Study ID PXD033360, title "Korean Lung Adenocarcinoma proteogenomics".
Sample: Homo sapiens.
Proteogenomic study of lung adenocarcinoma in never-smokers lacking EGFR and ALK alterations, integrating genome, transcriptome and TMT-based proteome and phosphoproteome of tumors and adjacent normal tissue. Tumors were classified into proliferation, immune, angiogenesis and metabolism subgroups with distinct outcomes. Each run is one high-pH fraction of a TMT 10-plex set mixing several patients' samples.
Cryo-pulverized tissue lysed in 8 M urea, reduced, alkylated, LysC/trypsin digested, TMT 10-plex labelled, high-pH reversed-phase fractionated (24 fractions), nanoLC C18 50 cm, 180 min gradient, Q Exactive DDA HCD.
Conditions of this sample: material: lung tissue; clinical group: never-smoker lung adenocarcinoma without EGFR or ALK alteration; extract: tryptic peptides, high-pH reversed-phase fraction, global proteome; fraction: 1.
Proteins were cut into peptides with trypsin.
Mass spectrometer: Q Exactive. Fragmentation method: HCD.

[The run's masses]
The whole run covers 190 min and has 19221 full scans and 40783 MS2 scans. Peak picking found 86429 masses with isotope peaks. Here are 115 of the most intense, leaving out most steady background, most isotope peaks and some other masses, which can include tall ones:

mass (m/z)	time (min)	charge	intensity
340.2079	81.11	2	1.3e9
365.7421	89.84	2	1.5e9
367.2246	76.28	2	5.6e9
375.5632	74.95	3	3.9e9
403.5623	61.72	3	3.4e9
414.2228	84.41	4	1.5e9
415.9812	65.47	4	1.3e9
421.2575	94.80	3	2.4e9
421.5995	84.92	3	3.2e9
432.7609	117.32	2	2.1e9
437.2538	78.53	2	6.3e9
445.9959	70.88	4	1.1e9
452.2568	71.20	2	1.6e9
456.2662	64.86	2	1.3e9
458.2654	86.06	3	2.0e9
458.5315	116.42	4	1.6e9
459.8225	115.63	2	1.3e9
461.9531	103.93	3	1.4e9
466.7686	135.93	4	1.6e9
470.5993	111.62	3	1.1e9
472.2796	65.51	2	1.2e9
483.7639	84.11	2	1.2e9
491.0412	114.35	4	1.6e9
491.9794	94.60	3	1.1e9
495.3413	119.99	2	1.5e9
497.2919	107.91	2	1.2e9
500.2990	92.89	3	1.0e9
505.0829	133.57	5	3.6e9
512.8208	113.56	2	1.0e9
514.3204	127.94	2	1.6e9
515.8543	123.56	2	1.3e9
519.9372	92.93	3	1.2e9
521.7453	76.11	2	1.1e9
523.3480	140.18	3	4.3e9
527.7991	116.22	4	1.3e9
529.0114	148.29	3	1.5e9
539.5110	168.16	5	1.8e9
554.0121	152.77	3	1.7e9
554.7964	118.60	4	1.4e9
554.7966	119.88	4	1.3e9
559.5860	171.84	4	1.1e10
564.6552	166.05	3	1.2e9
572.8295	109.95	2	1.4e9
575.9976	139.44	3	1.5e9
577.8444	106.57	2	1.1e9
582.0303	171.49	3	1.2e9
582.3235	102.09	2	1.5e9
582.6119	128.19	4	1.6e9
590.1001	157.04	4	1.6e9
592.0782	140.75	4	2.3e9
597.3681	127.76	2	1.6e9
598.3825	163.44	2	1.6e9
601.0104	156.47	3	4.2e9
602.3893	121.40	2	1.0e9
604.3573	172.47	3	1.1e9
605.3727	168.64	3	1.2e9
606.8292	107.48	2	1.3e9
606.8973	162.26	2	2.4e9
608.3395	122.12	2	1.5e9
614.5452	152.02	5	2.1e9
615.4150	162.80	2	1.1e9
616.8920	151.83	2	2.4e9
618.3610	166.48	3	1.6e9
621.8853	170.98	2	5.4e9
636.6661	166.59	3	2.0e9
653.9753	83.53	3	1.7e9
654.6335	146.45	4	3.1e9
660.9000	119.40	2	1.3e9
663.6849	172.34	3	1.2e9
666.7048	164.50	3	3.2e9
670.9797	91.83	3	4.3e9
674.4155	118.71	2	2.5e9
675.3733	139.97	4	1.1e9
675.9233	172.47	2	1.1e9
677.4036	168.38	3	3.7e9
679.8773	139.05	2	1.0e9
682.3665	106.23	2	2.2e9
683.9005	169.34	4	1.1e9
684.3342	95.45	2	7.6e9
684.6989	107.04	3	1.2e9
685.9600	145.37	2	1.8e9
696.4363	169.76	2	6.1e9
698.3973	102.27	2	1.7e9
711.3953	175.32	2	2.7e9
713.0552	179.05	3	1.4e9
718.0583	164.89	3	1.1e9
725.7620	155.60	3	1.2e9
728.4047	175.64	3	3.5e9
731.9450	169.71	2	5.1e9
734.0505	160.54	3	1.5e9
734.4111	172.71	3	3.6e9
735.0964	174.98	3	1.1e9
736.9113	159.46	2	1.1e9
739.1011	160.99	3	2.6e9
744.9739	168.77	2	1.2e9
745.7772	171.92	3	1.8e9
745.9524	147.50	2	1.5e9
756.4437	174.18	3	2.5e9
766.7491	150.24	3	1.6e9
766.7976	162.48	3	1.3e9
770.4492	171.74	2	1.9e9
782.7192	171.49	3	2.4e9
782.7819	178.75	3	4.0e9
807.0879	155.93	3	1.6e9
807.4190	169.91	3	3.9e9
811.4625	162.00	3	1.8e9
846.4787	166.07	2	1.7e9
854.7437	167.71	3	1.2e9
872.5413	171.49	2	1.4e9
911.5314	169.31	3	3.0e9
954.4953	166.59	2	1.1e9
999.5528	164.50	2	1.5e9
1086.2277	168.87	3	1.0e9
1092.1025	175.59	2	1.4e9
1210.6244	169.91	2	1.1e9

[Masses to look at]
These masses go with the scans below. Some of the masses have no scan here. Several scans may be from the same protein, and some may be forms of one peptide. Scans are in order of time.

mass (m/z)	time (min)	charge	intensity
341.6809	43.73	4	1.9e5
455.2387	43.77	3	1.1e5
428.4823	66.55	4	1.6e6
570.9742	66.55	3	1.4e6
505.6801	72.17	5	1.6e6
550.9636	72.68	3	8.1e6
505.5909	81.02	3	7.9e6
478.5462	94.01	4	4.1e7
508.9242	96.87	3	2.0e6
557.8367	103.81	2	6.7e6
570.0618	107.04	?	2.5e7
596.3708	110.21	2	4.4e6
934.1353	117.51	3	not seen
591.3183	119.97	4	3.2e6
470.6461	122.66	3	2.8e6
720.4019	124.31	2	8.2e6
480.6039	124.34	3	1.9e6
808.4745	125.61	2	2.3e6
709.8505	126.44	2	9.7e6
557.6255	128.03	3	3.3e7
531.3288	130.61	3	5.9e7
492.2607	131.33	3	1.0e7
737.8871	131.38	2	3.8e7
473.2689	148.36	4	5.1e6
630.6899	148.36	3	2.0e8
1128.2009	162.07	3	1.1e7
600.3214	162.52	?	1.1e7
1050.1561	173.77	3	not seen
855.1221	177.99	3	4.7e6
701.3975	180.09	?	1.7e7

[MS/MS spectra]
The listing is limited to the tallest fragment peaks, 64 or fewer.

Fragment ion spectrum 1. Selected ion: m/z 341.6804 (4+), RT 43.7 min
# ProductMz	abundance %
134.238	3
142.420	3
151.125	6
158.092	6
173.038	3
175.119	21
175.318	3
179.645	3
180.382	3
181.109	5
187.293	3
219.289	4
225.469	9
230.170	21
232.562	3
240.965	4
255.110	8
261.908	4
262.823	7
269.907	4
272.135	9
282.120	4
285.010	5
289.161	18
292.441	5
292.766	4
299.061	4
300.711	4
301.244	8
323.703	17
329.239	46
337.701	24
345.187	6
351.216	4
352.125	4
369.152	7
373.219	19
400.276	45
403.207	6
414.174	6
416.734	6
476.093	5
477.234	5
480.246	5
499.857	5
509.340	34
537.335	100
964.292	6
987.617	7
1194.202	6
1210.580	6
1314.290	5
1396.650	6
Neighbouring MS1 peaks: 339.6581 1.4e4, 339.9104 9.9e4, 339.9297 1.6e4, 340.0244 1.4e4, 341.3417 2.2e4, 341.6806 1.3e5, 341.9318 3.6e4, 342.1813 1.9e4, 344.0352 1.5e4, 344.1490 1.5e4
Peak identities: 175.119: y1 | 289.161: y2 | 403.207: y3 | 329.239: b1 | 400.276: b2 | 537.335: b3 | 337.701: b4²⁺ | 225.469: b4³⁺ | 373.219: b5²⁺ | 416.734: b6²⁺ | 158.092: y1-NH3 | 272.135: y2-NH3 | 301.244: a1 | 509.340: a3 | 230.170: whole tag
Best hit: (+229.16)-VAHHASENNR (secure, 99%)
Protein: Adenosine kinase (ADK, P55263)

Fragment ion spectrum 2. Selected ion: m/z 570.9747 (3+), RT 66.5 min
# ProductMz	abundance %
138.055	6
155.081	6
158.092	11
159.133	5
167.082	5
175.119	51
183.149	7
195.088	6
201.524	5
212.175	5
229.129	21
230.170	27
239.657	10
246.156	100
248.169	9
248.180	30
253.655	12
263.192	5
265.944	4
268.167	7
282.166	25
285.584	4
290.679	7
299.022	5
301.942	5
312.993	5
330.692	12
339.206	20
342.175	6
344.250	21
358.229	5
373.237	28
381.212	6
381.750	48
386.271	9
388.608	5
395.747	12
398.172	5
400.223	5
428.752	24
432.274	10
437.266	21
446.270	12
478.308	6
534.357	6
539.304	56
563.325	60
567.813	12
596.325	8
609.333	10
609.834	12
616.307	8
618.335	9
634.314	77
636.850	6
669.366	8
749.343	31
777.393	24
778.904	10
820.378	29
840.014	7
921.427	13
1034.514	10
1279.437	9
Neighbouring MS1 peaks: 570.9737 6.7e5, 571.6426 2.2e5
Peak identities: 175.119: y1 | 246.156: y2 | 634.314: y6 | 749.343: y7 | 820.378: y8 | 921.427: y9 | 1034.514: y10 | 386.271: b1 | 290.679: b3²⁺ | 339.206: b4²⁺ | 395.747: b5²⁺ | 446.270: b6²⁺ | 539.304: b8²⁺ | 567.813: b9²⁺ | 618.335: b10²⁺ | 158.092: y1-NH3 | 229.129: y2-NH3 | 616.307: y6-H2O | 253.655: b2-NH3²⁺ | 563.325: b3-NH3 | 282.166: b3-NH3²⁺ | 330.692: b4-NH3²⁺ | 437.266: b6-H2O²⁺ | 609.333: b10-H2O²⁺ | 155.081: GP internal | 195.088: HG internal | 268.167: GPL internal | 230.170: whole tag | 609.834: b10-H2O²⁺ isotope
Best hit: (+229.16)-RHGPLTADGTTEAR (secure, 99%)
Protein: Tenascin-X (TNXB, P22105)

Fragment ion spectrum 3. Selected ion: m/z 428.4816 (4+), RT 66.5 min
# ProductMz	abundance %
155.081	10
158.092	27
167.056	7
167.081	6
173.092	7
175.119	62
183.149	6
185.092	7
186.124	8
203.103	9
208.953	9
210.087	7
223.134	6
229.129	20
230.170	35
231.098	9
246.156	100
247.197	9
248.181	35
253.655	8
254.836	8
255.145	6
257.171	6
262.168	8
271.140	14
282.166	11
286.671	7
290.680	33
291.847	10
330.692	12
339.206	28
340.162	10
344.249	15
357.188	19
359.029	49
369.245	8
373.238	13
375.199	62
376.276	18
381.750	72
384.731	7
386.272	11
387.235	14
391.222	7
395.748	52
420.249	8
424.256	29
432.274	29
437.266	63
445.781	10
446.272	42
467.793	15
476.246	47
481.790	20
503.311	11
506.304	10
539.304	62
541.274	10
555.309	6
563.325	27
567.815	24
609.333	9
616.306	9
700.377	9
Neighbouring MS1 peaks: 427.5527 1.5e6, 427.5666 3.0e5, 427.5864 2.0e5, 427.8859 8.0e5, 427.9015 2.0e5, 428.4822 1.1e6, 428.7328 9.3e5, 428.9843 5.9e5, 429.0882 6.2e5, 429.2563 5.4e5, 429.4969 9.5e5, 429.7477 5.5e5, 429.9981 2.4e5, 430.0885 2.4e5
The same neutral mass as scan 2, in a different charge state and at about the same time. The peaks in common include scan 2's b3²⁺, b4²⁺, b5²⁺, b6²⁺, b8²⁺, b9²⁺, y1 and y2.
Peak identities: 175.119: y1 | 246.156: y2 | 375.199: y3 | 476.246: y4 | 386.272: b1 | 262.168: b2²⁺ | 290.680: b3²⁺ | 339.206: b4²⁺ | 395.748: b5²⁺ | 446.272: b6²⁺ | 481.790: b7²⁺ | 539.304: b8²⁺ | 567.815: b9²⁺ | 158.092: y1-NH3 | 229.129: y2-NH3 | 357.188: y3-H2O | 616.306: y6-H2O | 506.304: b2-NH3 | 253.655: b2-NH3²⁺ | 563.325: b3-NH3 | 282.166: b3-NH3²⁺ | 330.692: b4-NH3²⁺ | 387.235: b5-NH3²⁺ | 437.266: b6-H2O²⁺ | 609.333: b10-H2O²⁺ | 155.081: GP internal | 173.092: TA internal | 185.092: TT-H2O internal | 203.103: TT internal | 231.098: TE internal | 230.170: whole tag
Best hit: (+229.16)-RHGPLTADGTTEAR (secure, 99%)
Protein: Tenascin-X (TNXB, P22105)

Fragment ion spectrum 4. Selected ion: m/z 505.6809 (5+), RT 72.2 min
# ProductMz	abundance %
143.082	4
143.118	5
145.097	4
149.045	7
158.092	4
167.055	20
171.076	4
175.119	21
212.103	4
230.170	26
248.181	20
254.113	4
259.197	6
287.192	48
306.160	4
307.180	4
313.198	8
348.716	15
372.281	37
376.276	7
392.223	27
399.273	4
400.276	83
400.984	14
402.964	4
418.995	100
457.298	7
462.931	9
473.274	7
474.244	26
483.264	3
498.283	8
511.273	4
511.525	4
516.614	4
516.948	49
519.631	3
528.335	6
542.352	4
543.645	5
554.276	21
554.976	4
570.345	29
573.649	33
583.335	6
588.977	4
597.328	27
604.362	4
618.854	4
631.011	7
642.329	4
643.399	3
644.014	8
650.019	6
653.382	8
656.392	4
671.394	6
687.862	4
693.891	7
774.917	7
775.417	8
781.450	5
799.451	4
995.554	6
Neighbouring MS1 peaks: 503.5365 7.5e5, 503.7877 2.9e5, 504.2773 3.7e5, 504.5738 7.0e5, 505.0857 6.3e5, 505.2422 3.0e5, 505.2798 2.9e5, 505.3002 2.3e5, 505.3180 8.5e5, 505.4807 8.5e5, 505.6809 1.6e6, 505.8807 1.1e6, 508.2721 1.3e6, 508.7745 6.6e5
Peak identities: none
Best hit: unassigned

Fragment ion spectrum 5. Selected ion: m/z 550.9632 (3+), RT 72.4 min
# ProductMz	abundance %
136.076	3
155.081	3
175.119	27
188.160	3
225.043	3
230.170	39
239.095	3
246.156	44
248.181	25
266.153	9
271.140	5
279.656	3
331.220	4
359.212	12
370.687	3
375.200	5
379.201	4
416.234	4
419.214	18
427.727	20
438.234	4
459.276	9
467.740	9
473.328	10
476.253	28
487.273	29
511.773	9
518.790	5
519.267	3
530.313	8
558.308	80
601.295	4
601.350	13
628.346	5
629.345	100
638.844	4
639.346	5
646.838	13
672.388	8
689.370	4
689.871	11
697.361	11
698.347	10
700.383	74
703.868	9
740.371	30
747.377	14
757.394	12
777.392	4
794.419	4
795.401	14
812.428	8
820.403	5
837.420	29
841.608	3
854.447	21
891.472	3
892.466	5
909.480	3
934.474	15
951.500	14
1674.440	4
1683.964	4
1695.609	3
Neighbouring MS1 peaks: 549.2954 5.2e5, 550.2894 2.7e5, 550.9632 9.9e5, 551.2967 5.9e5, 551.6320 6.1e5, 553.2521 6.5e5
Peak identities: 175.119: y1 | 246.156: y2 | 375.200: y3 | 266.153: y4²⁺ | 757.394: y6 | 379.201: y6²⁺ | 854.447: y7 | 427.727: y7²⁺ | 951.500: y8 | 476.253: y8²⁺ | 511.773: y9²⁺ | 646.838: y13²⁺ | 359.212: b1 | 416.234: b2 | 487.273: b3 | 558.308: b4 | 629.345: b5 | 700.383: b6 | 638.844: b11²⁺ | 740.371: y6-NH3 | 370.687: y6-NH3²⁺ | 837.420: y7-NH3 | 419.214: y7-NH3²⁺ | 934.474: y8-NH3 | 467.740: y8-NH3²⁺ | 331.220: a1 | 459.276: a3 | 530.313: a4 | 601.350: a5 | 672.388: a6 | 271.140: GAAA internal | 230.170: whole tag | 639.346: b11²⁺ isotope
Best hit: (+229.16)-EGAAAAPPPEREAR (secure, 99%)
Protein: Endoplasmic reticulum metallopeptidase 1 (ERMP1, Q7Z2K6)

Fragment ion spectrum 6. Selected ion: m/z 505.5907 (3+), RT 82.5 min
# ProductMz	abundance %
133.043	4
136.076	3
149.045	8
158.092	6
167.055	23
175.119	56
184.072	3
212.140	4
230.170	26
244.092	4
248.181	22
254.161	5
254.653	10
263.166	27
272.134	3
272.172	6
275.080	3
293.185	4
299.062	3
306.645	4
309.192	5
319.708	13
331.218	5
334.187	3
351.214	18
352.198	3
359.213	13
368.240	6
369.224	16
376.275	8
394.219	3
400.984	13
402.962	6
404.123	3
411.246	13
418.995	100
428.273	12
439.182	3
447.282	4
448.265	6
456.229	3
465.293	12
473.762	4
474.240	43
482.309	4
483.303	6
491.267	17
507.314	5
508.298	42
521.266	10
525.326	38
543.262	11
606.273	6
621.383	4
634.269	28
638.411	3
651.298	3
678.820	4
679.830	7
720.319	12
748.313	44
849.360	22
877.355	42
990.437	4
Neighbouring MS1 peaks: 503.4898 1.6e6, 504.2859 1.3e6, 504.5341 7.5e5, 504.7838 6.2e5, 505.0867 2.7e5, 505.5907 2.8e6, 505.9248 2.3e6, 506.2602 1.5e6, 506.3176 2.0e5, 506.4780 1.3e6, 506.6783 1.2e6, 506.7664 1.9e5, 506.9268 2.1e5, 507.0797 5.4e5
Peak identities: 175.119: y1 | 331.218: y2 | 428.273: y3 | 525.326: y4 | 263.166: y4²⁺ | 638.411: y5 | 319.708: y5²⁺ | 521.266: y8²⁺ | 359.213: b1 | 474.240: b2 | 634.269: b3 | 748.313: b4 | 877.355: b5 | 990.437: b6 | 158.092: y1-NH3 | 411.246: y3-NH3 | 507.314: y4-H2O | 508.298: y4-NH3 | 254.653: y4-NH3²⁺ | 621.383: y5-NH3 | 456.229: b2-H2O | 606.273: a3 | 720.319: a4 | 849.360: a5 | 244.092: NE internal | 254.161: PR internal | 275.080: C(+57.02)N internal | 351.214: PPR internal | 404.123: C(+57.02)NE internal | 133.043: Imm-C(cam) | 230.170: whole tag
Best hit: (+229.16)-EDC(+57.02)NELPPRR (secure, 99%)
Protein: Complement factor H (CFH, P08603)

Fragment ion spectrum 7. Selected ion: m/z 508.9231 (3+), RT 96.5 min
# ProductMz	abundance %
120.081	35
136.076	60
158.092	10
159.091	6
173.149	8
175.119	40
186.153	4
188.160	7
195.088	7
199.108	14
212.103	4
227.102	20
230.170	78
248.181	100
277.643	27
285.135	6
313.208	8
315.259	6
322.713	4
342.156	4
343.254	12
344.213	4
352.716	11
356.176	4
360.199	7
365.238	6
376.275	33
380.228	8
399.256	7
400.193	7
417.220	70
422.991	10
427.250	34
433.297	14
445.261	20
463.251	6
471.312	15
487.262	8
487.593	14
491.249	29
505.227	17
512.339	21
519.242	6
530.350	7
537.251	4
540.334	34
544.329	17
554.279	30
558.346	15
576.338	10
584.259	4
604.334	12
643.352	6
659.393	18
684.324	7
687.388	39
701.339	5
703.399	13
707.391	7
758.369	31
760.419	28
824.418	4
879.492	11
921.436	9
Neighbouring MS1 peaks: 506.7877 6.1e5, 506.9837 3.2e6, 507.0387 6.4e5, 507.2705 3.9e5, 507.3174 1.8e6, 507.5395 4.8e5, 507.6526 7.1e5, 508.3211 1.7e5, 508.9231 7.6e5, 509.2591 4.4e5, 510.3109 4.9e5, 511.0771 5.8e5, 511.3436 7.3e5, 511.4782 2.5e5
Peak identities: 175.119: y1 | 360.199: y3 | 417.220: y4 | 554.279: y5 | 277.643: y5²⁺ | 758.369: y7 | 921.436: y8 | 491.249: b2 | 604.334: b3 | 824.418: b5 | 158.092: y1-NH3 | 400.193: y4-NH3 | 537.251: y5-NH3 | 684.324: y6-NH3 | 427.250: b2-CH4SO | 540.334: b3-CH4SO | 703.399: b4-CH4SO | 760.419: b5-CH4SO | 463.251: a2 | 576.338: a3 | 487.593: precursor-CH4SO³⁺ | 342.156: GFH internal | 120.081: Imm-F | 136.076: Imm-Y | 230.170: whole tag
Best hit: (+229.16)-M(+15.99)NLYGFHGGQR (secure, 99%)
Protein: Tenascin-X (TNXB, P22105)

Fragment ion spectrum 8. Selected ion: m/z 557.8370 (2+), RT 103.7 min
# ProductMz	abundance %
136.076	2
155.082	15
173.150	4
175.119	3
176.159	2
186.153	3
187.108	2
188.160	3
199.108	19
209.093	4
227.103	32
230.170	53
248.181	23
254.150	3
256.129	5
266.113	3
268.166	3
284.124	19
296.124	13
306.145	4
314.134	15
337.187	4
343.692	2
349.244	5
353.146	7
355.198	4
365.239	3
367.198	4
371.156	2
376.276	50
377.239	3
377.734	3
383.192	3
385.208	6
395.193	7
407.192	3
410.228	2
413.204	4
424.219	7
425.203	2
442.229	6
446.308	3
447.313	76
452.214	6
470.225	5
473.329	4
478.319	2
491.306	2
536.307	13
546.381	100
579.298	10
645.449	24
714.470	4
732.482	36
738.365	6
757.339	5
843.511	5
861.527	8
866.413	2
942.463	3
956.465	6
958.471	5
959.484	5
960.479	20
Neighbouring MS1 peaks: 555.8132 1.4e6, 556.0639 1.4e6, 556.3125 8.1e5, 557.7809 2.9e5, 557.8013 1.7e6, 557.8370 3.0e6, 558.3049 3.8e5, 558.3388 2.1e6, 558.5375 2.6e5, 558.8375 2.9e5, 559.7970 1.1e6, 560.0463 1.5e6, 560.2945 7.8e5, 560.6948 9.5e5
Peak identities: 376.276: y1 | 447.313: y2 | 546.381: y3 | 645.449: y4 | 732.482: y5 | 861.527: y6 | 254.150: b3 | 383.192: b4 | 470.225: b5 | 714.470: y5-H2O | 843.511: y6-H2O | 452.214: b5-H2O | 355.198: a4 | 442.229: a5 | 155.082: GP internal | 187.108: SV internal | 199.108: PE-CO internal | 209.093: PE-H2O internal | 227.103: PE internal | 266.113: GPE-H2O internal | 284.124: GPE internal | 296.124: PES-H2O internal | 314.134: PES internal | 371.156: GPES internal | 413.204: PESV internal | 230.170: whole tag
Best hit: VGPESVVAK(+229.16) (secure, 99%)
Protein: Tenascin-X (TNXB, P22105)

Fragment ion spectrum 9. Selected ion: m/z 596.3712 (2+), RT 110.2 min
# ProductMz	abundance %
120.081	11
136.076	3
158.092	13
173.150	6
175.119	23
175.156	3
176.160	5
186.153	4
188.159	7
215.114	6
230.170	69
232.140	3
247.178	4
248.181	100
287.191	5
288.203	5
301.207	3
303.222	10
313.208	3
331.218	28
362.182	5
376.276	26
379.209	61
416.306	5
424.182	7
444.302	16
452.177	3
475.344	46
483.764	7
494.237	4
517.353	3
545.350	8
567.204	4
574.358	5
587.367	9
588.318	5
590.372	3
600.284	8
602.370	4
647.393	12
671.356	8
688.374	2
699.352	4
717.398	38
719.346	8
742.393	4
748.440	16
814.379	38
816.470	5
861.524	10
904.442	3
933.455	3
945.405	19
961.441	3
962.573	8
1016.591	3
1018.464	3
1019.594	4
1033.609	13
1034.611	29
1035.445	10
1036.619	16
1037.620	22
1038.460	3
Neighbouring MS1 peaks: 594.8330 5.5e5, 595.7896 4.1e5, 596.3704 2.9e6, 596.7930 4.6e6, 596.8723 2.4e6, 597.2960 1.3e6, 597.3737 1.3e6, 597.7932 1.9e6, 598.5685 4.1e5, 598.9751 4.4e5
Peak identities: 376.276: y1 | 475.344: y2 | 590.372: y3 | 647.393: y4 | 748.440: y5 | 861.524: y6 | 331.218: b1 | 444.302: b2 | 545.350: b3 | 602.370: b4 | 717.398: b5 | 816.470: b6 | 303.222: a1 | 416.306: a2 | 517.353: a3 | 587.367: precursor-H2O²⁺ | 230.170: whole tag
Best hit: (+229.16)-TLTGDVK(+229.16) (secure, 99%)
Protein: AKT-interacting protein (AKTIP, Q9H8T0)

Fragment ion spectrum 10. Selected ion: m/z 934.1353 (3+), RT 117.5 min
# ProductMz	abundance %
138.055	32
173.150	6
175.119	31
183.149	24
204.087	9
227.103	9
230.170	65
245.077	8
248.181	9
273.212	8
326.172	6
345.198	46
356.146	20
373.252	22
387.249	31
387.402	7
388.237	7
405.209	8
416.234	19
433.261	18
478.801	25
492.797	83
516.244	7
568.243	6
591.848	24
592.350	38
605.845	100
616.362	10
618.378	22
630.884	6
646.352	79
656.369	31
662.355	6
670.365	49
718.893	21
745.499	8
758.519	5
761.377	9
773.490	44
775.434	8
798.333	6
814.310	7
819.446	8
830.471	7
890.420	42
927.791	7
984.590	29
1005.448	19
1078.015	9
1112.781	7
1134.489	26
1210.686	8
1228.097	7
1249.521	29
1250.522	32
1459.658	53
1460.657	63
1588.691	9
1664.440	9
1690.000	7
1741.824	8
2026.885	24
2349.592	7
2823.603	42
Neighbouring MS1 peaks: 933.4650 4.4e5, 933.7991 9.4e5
Peak identities: 175.119: y1 | 405.209: y3 | 646.352: y5 | 761.377: y6 | 890.420: y7 | 1005.448: y8 | 1134.489: y9 | 1249.521: y10 | 1459.658: y12 | 1588.691: y13 | 345.198: b1 | 416.234: b2 | 773.490: b3 | 387.249: b3²⁺ | 984.590: b5 | 492.797: b5²⁺ | 1210.686: b7 | 605.845: b7²⁺ | 670.365: b8²⁺ | 718.893: b9²⁺ | 775.434: b10²⁺ | 516.244: y4-NH3 | 388.237: a2 | 745.499: a3 | 927.791: precursor-NH3³⁺ | 227.103: PE internal | 245.077: DE internal | 326.172: PID internal | 356.146: PEE internal | 230.170: whole tag | 1250.522: y10 isotope | 1460.657: y12 isotope
Best hit: (+229.16)-DAK(+229.16)PNPEEPIDEDEDIQTER selected as M+2 (secure, 99%)
Protein: ATP-binding cassette sub-family A member 6 (ABCA6, Q8N139)

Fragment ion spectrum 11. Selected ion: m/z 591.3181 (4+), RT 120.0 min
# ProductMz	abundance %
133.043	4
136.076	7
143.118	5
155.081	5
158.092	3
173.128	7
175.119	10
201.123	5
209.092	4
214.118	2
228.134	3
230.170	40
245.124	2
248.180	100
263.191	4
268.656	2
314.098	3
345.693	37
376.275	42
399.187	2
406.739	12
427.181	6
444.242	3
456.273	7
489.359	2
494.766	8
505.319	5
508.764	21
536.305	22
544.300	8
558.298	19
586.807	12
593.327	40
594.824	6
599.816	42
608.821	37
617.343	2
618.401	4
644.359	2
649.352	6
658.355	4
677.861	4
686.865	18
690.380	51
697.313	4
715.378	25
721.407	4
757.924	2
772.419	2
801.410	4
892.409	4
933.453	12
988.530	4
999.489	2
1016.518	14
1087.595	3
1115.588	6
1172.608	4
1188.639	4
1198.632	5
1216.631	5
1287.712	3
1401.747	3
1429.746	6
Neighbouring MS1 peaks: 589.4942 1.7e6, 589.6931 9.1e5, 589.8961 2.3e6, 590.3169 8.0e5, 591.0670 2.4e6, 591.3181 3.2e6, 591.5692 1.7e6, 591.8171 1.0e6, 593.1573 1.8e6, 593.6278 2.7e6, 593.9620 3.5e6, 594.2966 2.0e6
Peak identities: 376.275: y1 | 536.305: y2 | 268.656: y2²⁺ | 593.327: y3 | 690.380: y4 | 345.693: y4²⁺ | 444.242: b6²⁺ | 1016.518: b7 | 508.764: b7²⁺ | 1115.588: b8 | 558.298: b8²⁺ | 1216.631: b9 | 608.821: b9²⁺ | 658.355: b10²⁺ | 686.865: b11²⁺ | 1429.746: b12 | 715.378: b12²⁺ | 801.410: y5-H2O | 999.489: b7-NH3 | 1198.632: b9-H2O | 599.816: b9-H2O²⁺ | 649.352: b10-H2O²⁺ | 677.861: b11-H2O²⁺ | 988.530: a7 | 1087.595: a8 | 1188.639: a9 | 1401.747: a12 | 586.807: precursor-NH3⁴⁺ | 155.081: PG internal | 173.128: VT-CO internal | 201.123: VT internal | 214.118: VGG internal | 228.134: GGL internal | 133.043: Imm-C(cam) | 230.170: whole tag
Best hit: (+229.16)-VRGEESEVTVGGLEPGC(+57.02)K(+229.16) selected as M+1 (secure, 99%)
Protein: Tenascin-X (TNXB, P22105)

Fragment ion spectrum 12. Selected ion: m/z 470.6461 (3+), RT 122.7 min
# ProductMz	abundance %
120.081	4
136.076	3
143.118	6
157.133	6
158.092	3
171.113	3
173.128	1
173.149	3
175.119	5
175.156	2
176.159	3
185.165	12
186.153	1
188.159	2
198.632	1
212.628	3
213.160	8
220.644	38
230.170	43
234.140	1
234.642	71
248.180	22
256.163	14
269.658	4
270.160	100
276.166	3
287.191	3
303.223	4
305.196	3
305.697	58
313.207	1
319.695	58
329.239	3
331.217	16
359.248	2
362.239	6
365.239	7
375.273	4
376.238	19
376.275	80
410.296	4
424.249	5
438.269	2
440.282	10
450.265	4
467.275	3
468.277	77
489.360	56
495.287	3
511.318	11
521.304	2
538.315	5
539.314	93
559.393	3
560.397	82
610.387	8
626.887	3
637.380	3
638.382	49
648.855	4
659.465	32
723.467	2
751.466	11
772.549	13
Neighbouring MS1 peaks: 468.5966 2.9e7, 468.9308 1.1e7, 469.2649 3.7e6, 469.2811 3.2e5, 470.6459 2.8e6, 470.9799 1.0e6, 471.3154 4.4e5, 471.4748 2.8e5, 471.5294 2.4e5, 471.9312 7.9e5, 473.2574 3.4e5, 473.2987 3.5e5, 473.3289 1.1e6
Peak identities: 376.275: y1 | 489.360: y2 | 560.397: y3 | 659.465: y4 | 772.549: y5 | 331.217: b1 | 468.277: b2 | 234.642: b2²⁺ | 539.314: b3 | 270.160: b3²⁺ | 638.382: b4 | 319.695: b4²⁺ | 751.466: b5 | 376.238: b5²⁺ | 359.248: y1-NH3 | 450.265: b2-H2O | 521.304: b3-H2O | 303.223: a1 | 440.282: a2 | 511.318: a3 | 610.387: a4 | 723.467: a5 | 143.118: AV-CO internal | 171.113: AV internal | 185.165: VL-CO internal | 213.160: VL internal | 230.170: whole tag
Best hit: (+229.16)-THAVLVALK(+229.16) (secure, 99%)
Protein: Proteasome subunit alpha type-1 (PSMA1, P25786)

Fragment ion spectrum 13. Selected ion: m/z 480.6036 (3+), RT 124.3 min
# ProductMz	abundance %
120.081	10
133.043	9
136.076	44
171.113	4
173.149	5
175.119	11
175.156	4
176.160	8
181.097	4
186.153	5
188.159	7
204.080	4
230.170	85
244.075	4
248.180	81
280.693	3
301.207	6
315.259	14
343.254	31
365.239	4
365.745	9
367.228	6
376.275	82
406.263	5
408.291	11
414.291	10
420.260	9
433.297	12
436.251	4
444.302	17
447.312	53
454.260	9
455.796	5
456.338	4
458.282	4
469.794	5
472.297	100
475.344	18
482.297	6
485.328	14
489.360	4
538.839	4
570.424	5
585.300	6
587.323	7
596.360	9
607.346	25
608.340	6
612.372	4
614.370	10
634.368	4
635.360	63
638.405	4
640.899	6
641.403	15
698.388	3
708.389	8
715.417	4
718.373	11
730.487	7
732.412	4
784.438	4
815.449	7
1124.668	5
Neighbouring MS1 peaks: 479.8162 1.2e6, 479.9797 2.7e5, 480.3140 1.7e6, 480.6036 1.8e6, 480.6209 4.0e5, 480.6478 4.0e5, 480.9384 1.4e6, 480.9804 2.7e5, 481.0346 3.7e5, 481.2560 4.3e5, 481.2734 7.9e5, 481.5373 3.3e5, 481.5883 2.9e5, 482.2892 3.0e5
Peak identities: 376.275: y1 | 447.312: y2 | 607.346: y3 | 708.389: y4 | 343.254: b1 | 472.297: b2 | 635.360: b3 | 732.412: b4 | 815.449: b5-H2O | 315.259: a1 | 444.302: a2 | 133.043: Imm-C(cam) | 136.076: Imm-Y | 230.170: whole tag
Best hit: (+229.16)-LEYPTC(+57.02)AK(+229.16) (secure, 99%)
Protein: Complement factor H (CFH, P08603) (or a close relative)

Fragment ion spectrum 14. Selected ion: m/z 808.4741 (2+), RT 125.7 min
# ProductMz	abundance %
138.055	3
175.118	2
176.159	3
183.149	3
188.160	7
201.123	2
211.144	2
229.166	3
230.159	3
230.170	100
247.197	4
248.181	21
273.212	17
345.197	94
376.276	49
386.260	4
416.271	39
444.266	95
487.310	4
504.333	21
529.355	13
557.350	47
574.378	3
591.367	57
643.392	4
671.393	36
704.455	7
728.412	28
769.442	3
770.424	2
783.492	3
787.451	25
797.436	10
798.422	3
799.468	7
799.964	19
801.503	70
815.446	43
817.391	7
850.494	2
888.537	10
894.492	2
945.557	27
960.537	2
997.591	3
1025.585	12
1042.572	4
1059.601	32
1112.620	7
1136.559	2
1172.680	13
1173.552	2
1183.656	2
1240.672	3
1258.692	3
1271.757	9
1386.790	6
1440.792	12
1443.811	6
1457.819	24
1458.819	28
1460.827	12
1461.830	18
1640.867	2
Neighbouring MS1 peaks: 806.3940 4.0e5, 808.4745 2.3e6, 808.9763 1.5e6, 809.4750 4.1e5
Peak identities: 376.276: y1 | 504.333: y2 | 591.367: y3 | 704.455: y4 | 801.503: y5 | 888.537: y6 | 945.557: y7 | 1059.601: y8 | 1172.680: y9 | 1271.757: y10 | 345.197: b1 | 444.266: b2 | 557.350: b3 | 671.393: b4 | 728.412: b5 | 815.446: b6 | 1025.585: b8 | 1112.620: b9 | 1240.672: b10 | 487.310: y2-NH3 | 783.492: y5-H2O | 1042.572: y8-NH3 | 797.436: b6-H2O | 798.422: b6-NH3 | 894.492: b7-H2O | 416.271: a2 | 529.355: a3 | 787.451: a6 | 997.591: a8 | 799.468: precursor-H2O²⁺ | 799.964: precursor-NH3²⁺ | 183.149: PI-CO internal | 201.123: IS internal | 211.144: PI internal | 230.170: whole tag
Best hit: (+229.16)-DVINGSPISQK(+229.16) (secure, 99%)
Protein: Complement factor H (CFH, P08603)

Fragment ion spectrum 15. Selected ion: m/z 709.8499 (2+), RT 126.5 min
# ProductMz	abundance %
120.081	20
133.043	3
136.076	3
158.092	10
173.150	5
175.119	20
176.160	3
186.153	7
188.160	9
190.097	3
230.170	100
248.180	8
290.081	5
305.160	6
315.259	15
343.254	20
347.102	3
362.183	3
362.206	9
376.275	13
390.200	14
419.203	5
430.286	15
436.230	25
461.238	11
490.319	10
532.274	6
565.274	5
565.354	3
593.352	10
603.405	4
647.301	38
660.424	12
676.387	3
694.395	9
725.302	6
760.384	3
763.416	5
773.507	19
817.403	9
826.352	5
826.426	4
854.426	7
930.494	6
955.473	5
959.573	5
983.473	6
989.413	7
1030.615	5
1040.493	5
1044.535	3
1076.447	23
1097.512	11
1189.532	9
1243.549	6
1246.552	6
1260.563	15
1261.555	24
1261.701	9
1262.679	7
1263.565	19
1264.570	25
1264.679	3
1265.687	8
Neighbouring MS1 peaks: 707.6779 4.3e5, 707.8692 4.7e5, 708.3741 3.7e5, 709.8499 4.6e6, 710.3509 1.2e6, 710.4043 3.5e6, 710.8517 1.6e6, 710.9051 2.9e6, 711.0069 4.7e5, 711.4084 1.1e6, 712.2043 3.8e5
Peak identities: 175.119: y1 | 436.230: y4 | 565.274: y5 | 725.302: y6 | 826.352: y7 | 989.413: y8 | 1076.447: y9 | 343.254: b1 | 430.286: b2 | 593.352: b3 | 694.395: b4 | 854.426: b5 | 983.473: b6 | 1040.493: b7 | 1097.512: b8 | 158.092: y1-NH3 | 305.160: y2-NH3 | 362.183: y3-NH3 | 419.203: y4-NH3 | 676.387: b4-H2O | 315.259: a1 | 565.354: a3 | 955.473: a6 | 347.102: C(+57.02)EG internal | 120.081: Imm-F | 133.043: Imm-C(cam) | 136.076: Imm-Y | 230.170: whole tag
Best hit: (+229.16)-LSYTC(+57.02)EGGFR (secure, 99%)
Protein: Complement factor H (CFH, P08603)
Another precursor seems to contribute: (+229.16)-C(+57.02)AADLGLNK(+229.16), charge 2, m/z 710.41; its peaks: 376.275: y1 | 461.238: b2 | 490.319: y2 | 532.274: b3 | 603.405: y3 | 647.301: b4 | 660.424: y4 | 760.384: b5 | 773.507: y5 | 817.403: b6 | 930.494: b7 | 959.573: y7 | 1030.615: y8 | 1044.535: b8

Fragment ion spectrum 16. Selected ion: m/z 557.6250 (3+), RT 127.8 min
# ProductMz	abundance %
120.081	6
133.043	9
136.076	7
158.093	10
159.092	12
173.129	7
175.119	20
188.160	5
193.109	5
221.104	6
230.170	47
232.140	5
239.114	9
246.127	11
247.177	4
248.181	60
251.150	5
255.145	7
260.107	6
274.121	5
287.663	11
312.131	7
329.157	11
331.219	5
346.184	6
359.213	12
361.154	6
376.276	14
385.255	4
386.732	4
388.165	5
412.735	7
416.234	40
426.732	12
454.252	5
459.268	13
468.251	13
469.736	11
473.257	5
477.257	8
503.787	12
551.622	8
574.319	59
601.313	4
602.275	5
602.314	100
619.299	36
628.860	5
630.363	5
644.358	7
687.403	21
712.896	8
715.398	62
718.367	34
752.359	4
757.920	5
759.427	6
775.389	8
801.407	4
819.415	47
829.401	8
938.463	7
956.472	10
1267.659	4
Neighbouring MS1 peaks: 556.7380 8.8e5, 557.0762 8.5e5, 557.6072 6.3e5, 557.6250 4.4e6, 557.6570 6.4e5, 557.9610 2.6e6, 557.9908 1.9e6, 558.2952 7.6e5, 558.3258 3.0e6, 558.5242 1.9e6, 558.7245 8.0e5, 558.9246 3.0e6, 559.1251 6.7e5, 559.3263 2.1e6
Peak identities: 175.119: y1 | 232.140: y2 | 346.184: y3 | 459.268: y4 | 619.299: y5 | 718.367: y6 | 819.415: y7 | 956.472: y8 | 359.213: b1 | 416.234: b2 | 602.314: b3 | 715.398: b4 | 426.732: b5²⁺ | 477.257: b6²⁺ | 158.093: y1-NH3 | 329.157: y3-NH3 | 602.275: y5-NH3 | 801.407: y7-H2O | 938.463: y8-H2O | 469.736: y8-H2O²⁺ | 468.251: b6-H2O²⁺ | 331.219: a1 | 574.319: a3 | 687.403: a4 | 551.622: precursor-H2O³⁺ | 221.104: HT-H2O internal | 239.114: HT internal | 246.127: C(+57.02)I-CO internal | 251.150: IH internal | 260.107: VC(+57.02) internal | 274.121: C(+57.02)I internal | 361.154: TVC(+57.02) internal | 388.165: C(+57.02)IN internal | 133.043: Imm-C(cam) | 159.092: Imm-W | 230.170: whole tag
Best hit: (+229.16)-EGWIHTVC(+57.02)INGR (secure, 99%)
Protein: Complement factor H (CFH, P08603)

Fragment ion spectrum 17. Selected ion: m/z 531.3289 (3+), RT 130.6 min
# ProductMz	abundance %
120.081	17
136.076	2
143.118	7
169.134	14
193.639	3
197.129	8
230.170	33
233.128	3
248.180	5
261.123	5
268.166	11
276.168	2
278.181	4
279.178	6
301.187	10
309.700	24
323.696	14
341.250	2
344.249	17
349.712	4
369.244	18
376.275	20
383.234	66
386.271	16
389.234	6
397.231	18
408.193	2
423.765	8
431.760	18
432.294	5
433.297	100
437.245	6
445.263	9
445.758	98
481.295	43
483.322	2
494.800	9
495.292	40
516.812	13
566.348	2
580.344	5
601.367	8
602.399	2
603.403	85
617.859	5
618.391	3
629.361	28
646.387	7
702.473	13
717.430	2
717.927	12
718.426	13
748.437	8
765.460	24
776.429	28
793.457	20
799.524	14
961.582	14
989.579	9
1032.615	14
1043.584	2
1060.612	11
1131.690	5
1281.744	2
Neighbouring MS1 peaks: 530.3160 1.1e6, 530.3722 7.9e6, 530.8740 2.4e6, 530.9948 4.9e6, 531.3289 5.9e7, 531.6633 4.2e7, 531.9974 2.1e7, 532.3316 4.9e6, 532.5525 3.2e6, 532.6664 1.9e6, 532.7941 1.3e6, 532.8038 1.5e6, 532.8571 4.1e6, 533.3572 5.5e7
Peak identities: 376.275: y1 | 433.297: y2 | 603.403: y4 | 702.473: y5 | 799.524: y6 | 386.271: b1 | 193.639: b1²⁺ | 483.322: b2 | 646.387: b3 | 323.696: b3²⁺ | 793.457: b4 | 397.231: b4²⁺ | 445.758: b5²⁺ | 989.579: b6 | 495.292: b6²⁺ | 1060.612: b7 | 580.344: b8²⁺ | 629.361: b3-NH3 | 776.429: b4-NH3 | 437.245: b5-NH3²⁺ | 1043.584: b7-NH3 | 618.391: a3 | 765.460: a4 | 961.582: a6 | 1032.615: a7 | 169.134: PV-CO internal | 197.129: PV internal | 233.128: PY-CO internal | 261.123: PY internal | 268.166: PVA internal | 408.193: PYF internal | 120.081: Imm-F | 136.076: Imm-Y | 230.170: whole tag
Best hit: (+229.16)-RPYFPVAVGK(+229.16) (secure, 99%)
Protein: Complement factor H (CFH, P08603) (or a close relative)

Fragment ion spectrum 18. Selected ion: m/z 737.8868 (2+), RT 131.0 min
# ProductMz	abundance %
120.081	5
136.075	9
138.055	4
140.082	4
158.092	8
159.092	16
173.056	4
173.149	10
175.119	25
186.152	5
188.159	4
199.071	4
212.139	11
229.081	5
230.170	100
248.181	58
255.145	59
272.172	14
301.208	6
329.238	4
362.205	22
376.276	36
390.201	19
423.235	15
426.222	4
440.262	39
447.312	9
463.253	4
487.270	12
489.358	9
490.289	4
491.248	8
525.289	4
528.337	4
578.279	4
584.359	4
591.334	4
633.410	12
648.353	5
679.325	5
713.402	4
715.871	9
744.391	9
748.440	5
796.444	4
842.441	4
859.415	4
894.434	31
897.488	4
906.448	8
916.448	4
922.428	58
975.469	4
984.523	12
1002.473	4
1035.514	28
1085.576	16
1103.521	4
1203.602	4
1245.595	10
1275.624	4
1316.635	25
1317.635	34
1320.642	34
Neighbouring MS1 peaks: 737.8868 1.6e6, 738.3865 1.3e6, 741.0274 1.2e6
Peak identities: 175.119: y1 | 272.172: y2 | 440.262: y4 | 796.444: y7 | 897.488: y8 | 984.523: y9 | 1085.576: y10 | 390.201: b1 | 491.248: b2 | 578.279: b3 | 679.325: b4 | 922.428: b6 | 1035.514: b7 | 1203.602: b9 | 158.092: y1-NH3 | 255.145: y2-NH3 | 423.235: y4-NH3 | 362.205: a1 | 463.253: a2 | 894.434: a6 | 159.092: Imm-W | 230.170: whole tag
Best hit: (+229.16)-C(+57.02)TSTGWIPAPR (secure, 99%)
Protein: Complement factor H (CFH, P08603)

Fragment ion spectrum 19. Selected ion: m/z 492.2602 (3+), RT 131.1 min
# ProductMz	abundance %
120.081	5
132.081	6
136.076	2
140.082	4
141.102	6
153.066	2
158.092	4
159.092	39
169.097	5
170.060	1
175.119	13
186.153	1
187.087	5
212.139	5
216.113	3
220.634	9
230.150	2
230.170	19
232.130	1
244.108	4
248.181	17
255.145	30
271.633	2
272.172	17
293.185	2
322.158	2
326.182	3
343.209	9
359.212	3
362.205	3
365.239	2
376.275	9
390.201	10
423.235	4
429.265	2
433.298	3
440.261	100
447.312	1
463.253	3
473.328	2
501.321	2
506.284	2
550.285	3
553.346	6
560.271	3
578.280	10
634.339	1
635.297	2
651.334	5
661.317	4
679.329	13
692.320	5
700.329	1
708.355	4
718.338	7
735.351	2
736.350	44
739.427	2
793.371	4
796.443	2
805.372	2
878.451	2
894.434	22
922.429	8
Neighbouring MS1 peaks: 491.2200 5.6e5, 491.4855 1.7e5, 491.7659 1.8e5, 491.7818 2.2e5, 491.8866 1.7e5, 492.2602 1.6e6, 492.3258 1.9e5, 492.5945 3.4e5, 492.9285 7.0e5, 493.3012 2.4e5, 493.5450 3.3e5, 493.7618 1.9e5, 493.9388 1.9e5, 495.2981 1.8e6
The same neutral mass as scan 18, at another charge and at about the same time. The peaks in common include scan 18's b1, b3, b4, b6, y1, y2, y4 and y7.
Peak identities: 175.119: y1 | 272.172: y2 | 343.209: y3 | 440.261: y4 | 220.634: y4²⁺ | 553.346: y5 | 739.427: y6 | 796.443: y7 | 390.201: b1 | 578.280: b3 | 679.329: b4 | 736.350: b5 | 922.429: b6 | 158.092: y1-NH3 | 255.145: y2-NH3 | 326.182: y3-NH3 | 423.235: y4-NH3 | 560.271: b3-H2O | 661.317: b4-H2O | 718.338: b5-H2O | 362.205: a1 | 463.253: a2 | 550.285: a3 | 651.334: a4 | 708.355: a5 | 894.434: a6 | 141.102: PA-CO internal | 169.097: PA internal | 216.113: GW-CO internal | 244.108: GW internal | 159.092: Imm-W | 230.170: whole tag
Best hit: (+229.16)-C(+57.02)TSTGWIPAPR (secure, 99%)
Protein: Complement factor H (CFH, P08603)

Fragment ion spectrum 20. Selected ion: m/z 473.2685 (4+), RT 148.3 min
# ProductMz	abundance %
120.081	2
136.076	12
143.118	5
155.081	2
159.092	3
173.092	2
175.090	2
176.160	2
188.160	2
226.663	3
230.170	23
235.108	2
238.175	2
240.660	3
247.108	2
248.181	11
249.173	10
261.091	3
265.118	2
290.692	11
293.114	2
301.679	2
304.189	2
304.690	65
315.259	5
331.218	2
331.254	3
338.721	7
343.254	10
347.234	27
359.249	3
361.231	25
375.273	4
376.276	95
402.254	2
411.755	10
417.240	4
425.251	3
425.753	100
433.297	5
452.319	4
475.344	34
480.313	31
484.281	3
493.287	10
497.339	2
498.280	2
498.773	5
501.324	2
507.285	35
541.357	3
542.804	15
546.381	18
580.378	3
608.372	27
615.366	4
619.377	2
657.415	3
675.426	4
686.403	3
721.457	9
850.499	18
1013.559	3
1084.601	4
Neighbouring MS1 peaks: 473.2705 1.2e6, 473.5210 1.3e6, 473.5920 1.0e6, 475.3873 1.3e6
Peak identities: 376.276: y1 | 475.344: y2 | 238.175: y2²⁺ | 546.381: y3 | 675.426: y4 | 343.254: b1 | 480.313: b2 | 240.660: b2²⁺ | 608.372: b3 | 304.690: b3²⁺ | 721.457: b4 | 361.231: b4²⁺ | 850.499: b5 | 425.753: b5²⁺ | 1013.559: b6 | 507.285: b6²⁺ | 1084.601: b7 | 542.804: b7²⁺ | 359.249: y1-NH3 | 657.415: y4-H2O | 417.240: b5-NH3²⁺ | 498.280: b6-H2O²⁺ | 498.773: b6-NH3²⁺ | 315.259: a1 | 452.319: a2 | 580.378: a3 | 235.108: YA internal | 261.091: ME internal | 265.118: EY-CO internal | 293.114: EY internal | 136.076: Imm-Y | 230.170: whole tag
Best hit: (+229.16)-IHQIEYAMEAVK(+229.16) (secure, 99%)
Protein: Proteasome subunit alpha type-1 (PSMA1, P25786)

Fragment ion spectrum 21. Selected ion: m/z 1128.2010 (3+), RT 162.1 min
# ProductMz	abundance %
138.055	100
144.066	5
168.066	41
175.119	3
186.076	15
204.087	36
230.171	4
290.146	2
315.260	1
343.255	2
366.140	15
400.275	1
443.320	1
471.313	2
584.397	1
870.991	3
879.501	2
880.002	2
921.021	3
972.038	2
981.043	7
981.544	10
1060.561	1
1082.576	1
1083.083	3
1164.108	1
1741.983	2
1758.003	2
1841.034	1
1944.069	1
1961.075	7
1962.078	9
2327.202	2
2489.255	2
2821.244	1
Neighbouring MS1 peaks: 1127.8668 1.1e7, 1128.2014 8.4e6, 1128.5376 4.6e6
Peak identities: 175.119: y1 | 290.146: y2 | 1060.561: y9 | 343.255: b1 | 400.275: b2 | 471.313: b3 | 584.397: b4 | 315.260: a1 | 443.320: a3 | 138.055: oxonium HexNAc fragment | 144.066: oxonium HexNAc fragment | 168.066: oxonium HexNAc-2H2O | 186.076: oxonium HexNAc-H2O | 204.087: oxonium HexNAc | 366.140: oxonium HexHexNAc | 879.501: Y0²⁺ | 981.043: Y1²⁺ | 1082.576: Y2²⁺ | 1758.003: Y0 | 1961.075: Y1 | 230.171: whole tag | 880.002: Y0²⁺ isotope | 981.544: Y1²⁺ isotope | 1083.083: Y2²⁺ isotope | 1962.078: Y1 isotope
Best hit: (+229.16)-LGALN(+1622.58)SSLQLLEDR selected as M+2 (probable, 90%)
Protein: EMILIN-1 (EMILIN1, Q9Y6C2)

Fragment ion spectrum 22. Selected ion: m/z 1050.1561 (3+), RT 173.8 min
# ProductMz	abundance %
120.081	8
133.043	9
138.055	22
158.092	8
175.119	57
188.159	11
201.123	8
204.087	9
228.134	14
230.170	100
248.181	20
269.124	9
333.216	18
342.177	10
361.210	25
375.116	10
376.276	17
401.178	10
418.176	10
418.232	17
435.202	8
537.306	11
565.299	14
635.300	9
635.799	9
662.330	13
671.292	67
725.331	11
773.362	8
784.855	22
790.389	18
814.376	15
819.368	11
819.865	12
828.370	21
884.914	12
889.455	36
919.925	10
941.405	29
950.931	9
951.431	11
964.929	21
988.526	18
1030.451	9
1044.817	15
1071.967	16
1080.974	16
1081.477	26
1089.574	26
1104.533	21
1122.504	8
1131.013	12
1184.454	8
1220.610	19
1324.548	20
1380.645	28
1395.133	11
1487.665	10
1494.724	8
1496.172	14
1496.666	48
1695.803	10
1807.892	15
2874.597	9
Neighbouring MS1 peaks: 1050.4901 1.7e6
Peak identities: 175.119: y1 | 435.202: y3 | 662.330: y5 | 790.389: y6 | 889.455: y7 | 988.526: y8 | 1089.574: y9 | 1220.610: y10 | 1380.645: y11 | 1807.892: y15 | 1104.533: y18²⁺ | 361.210: b1 | 418.232: b2 | 565.299: b3 | 725.331: b4 | 941.405: b6 | 671.292: b9²⁺ | 784.855: b11²⁺ | 828.370: b12²⁺ | 884.914: b13²⁺ | 964.929: b14²⁺ | 1030.451: b15²⁺ | 1080.974: b16²⁺ | 1487.665: b23²⁺ | 158.092: y1-NH3 | 418.176: y3-NH3 | 773.362: y6-NH3 | 1324.548: b9-NH3 | 819.368: b12-H2O²⁺ | 819.865: b12-NH3²⁺ | 1071.967: b16-H2O²⁺ | 333.216: a1 | 537.306: a3 | 201.123: SL internal | 228.134: IN internal | 342.177: VQN internal | 401.178: DRE internal | 120.081: Imm-F | 133.043: Imm-C(cam) | 230.170: whole tag | 1081.477: b16²⁺ isotope
Best hit: (+229.16)-MGFC(+57.02)TDREDINSLC(+57.02)MTVVQNLMER (secure, 99%)
Protein: Hydroxymethylglutaryl-CoA synthase, cytoplasmic (HMGCS1, Q01581)

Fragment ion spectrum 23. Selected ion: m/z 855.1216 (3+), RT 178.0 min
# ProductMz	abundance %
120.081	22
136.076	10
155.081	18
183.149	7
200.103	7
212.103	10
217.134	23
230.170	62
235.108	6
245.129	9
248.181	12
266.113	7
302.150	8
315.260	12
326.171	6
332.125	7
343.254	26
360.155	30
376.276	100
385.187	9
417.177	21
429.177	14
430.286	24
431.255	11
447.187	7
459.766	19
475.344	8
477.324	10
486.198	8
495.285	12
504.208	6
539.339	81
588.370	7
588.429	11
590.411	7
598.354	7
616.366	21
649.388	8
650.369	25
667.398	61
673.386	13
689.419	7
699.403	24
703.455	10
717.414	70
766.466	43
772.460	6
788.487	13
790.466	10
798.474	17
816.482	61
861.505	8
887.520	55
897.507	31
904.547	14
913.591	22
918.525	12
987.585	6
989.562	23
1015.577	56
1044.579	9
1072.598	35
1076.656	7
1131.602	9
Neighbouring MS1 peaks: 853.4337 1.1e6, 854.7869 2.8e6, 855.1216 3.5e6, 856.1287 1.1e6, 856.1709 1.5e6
Peak identities: 376.276: y1 | 539.339: y2 | 667.398: y3 | 766.466: y4 | 897.507: y5 | 1044.579: y6 | 1131.602: y7 | 343.254: b1 | 430.286: b2 | 616.366: b3 | 717.414: b4 | 816.482: b5 | 887.520: b6 | 1015.577: b7 | 1072.598: b8 | 649.388: y3-H2O | 650.369: y3-NH3 | 598.354: b3-H2O | 699.403: b4-H2O | 798.474: b5-H2O | 315.260: a1 | 588.370: a3 | 689.419: a4 | 788.487: a5 | 987.585: a7 | 155.081: GP internal | 200.103: AQ internal | 217.134: PF-CO internal | 235.108: SF internal | 245.129: PF internal | 302.150: GPF internal | 360.155: PFD internal | 417.177: GPFD internal | 447.187: PFDS internal | 120.081: Imm-F | 136.076: Imm-Y | 230.170: whole tag
Best hit: (+229.16)-LSWTVAQGPFDSFMVQYK(+229.16) selected as M+1 (secure, 99%)
Protein: Tenascin-X (TNXB, P22105)

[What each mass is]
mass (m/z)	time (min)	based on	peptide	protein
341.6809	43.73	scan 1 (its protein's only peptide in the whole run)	(+229.16)-VAHHASENNR	ADK (rests on one peptide)
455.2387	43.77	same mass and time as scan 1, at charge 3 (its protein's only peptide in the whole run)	(+229.16)-VAHHASENNR	ADK (rests on one peptide)
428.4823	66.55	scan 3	(+229.16)-RHGPLTADGTTEAR	TNXB
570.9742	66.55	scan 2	(+229.16)-RHGPLTADGTTEAR	TNXB
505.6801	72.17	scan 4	unlabelled	-
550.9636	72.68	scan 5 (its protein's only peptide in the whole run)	(+229.16)-EGAAAAPPPEREAR	ERMP1 (rests on one peptide)
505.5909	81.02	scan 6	(+229.16)-EDC(+57.02)NELPPRR	CFH
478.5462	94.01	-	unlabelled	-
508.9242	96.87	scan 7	(+229.16)-M(+15.99)NLYGFHGGQR	TNXB
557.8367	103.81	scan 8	VGPESVVAK(+229.16)	TNXB
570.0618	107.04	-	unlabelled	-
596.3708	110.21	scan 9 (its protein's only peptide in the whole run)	(+229.16)-TLTGDVK(+229.16)	AKTIP (rests on one peptide)
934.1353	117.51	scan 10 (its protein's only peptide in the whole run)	(+229.16)-DAK(+229.16)PNPEEPIDEDEDIQTER selected as M+2	ABCA6 (rests on one peptide)
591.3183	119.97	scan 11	(+229.16)-VRGEESEVTVGGLEPGC(+57.02)K(+229.16) selected as M+1	TNXB
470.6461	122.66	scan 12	(+229.16)-THAVLVALK(+229.16)	PSMA1
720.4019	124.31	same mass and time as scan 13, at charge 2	(+229.16)-LEYPTC(+57.02)AK(+229.16)	CFH (or a close relative)
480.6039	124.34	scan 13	(+229.16)-LEYPTC(+57.02)AK(+229.16)	CFH (or a close relative)
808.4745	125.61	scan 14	(+229.16)-DVINGSPISQK(+229.16)	CFH
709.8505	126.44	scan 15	(+229.16)-LSYTC(+57.02)EGGFR	CFH
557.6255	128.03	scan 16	(+229.16)-EGWIHTVC(+57.02)INGR	CFH
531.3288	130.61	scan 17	(+229.16)-RPYFPVAVGK(+229.16)	CFH (or a close relative)
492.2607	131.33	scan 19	(+229.16)-C(+57.02)TSTGWIPAPR	CFH
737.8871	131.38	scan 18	(+229.16)-C(+57.02)TSTGWIPAPR	CFH
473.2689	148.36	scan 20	(+229.16)-IHQIEYAMEAVK(+229.16)	PSMA1
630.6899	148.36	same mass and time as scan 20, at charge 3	(+229.16)-IHQIEYAMEAVK(+229.16)	PSMA1
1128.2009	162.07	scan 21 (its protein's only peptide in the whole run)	(+229.16)-LGALN(+1622.58)SSLQLLEDR selected as M+2	EMILIN1 (rests on one peptide)
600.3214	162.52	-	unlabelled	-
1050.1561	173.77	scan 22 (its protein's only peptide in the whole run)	(+229.16)-MGFC(+57.02)TDREDINSLC(+57.02)MTVVQNLMER	HMGCS1 (rests on one peptide)
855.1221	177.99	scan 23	(+229.16)-LSWTVAQGPFDSFMVQYK(+229.16) selected as M+1	TNXB
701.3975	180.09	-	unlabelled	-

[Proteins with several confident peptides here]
- Scans 2, 3, 7, 8, 11 and 23: 5 peptides of Tenascin-X (TNXB, P22105). These scans cover residues 1279-1296, 1338-1346, 1749-1762, 2053-2063 and 2998-3015 of its 4244 residues.
- Scans 6, 13, 14, 15, 16, 17, 18 and 19: 7 peptides of Complement factor H (CFH, P08603). These scans cover residues 19-28, 214-224, 309-319, 342-351, 785-796, 897-906 and 1223-1230 of its 1231 residues. 2 of the peptides could also come from a close relative.
- Scans 12 and 20: 2 peptides of Proteasome subunit alpha type-1 (PSMA1, P25786). These scans cover residues 19-30 and 42-50 of its 263 residues.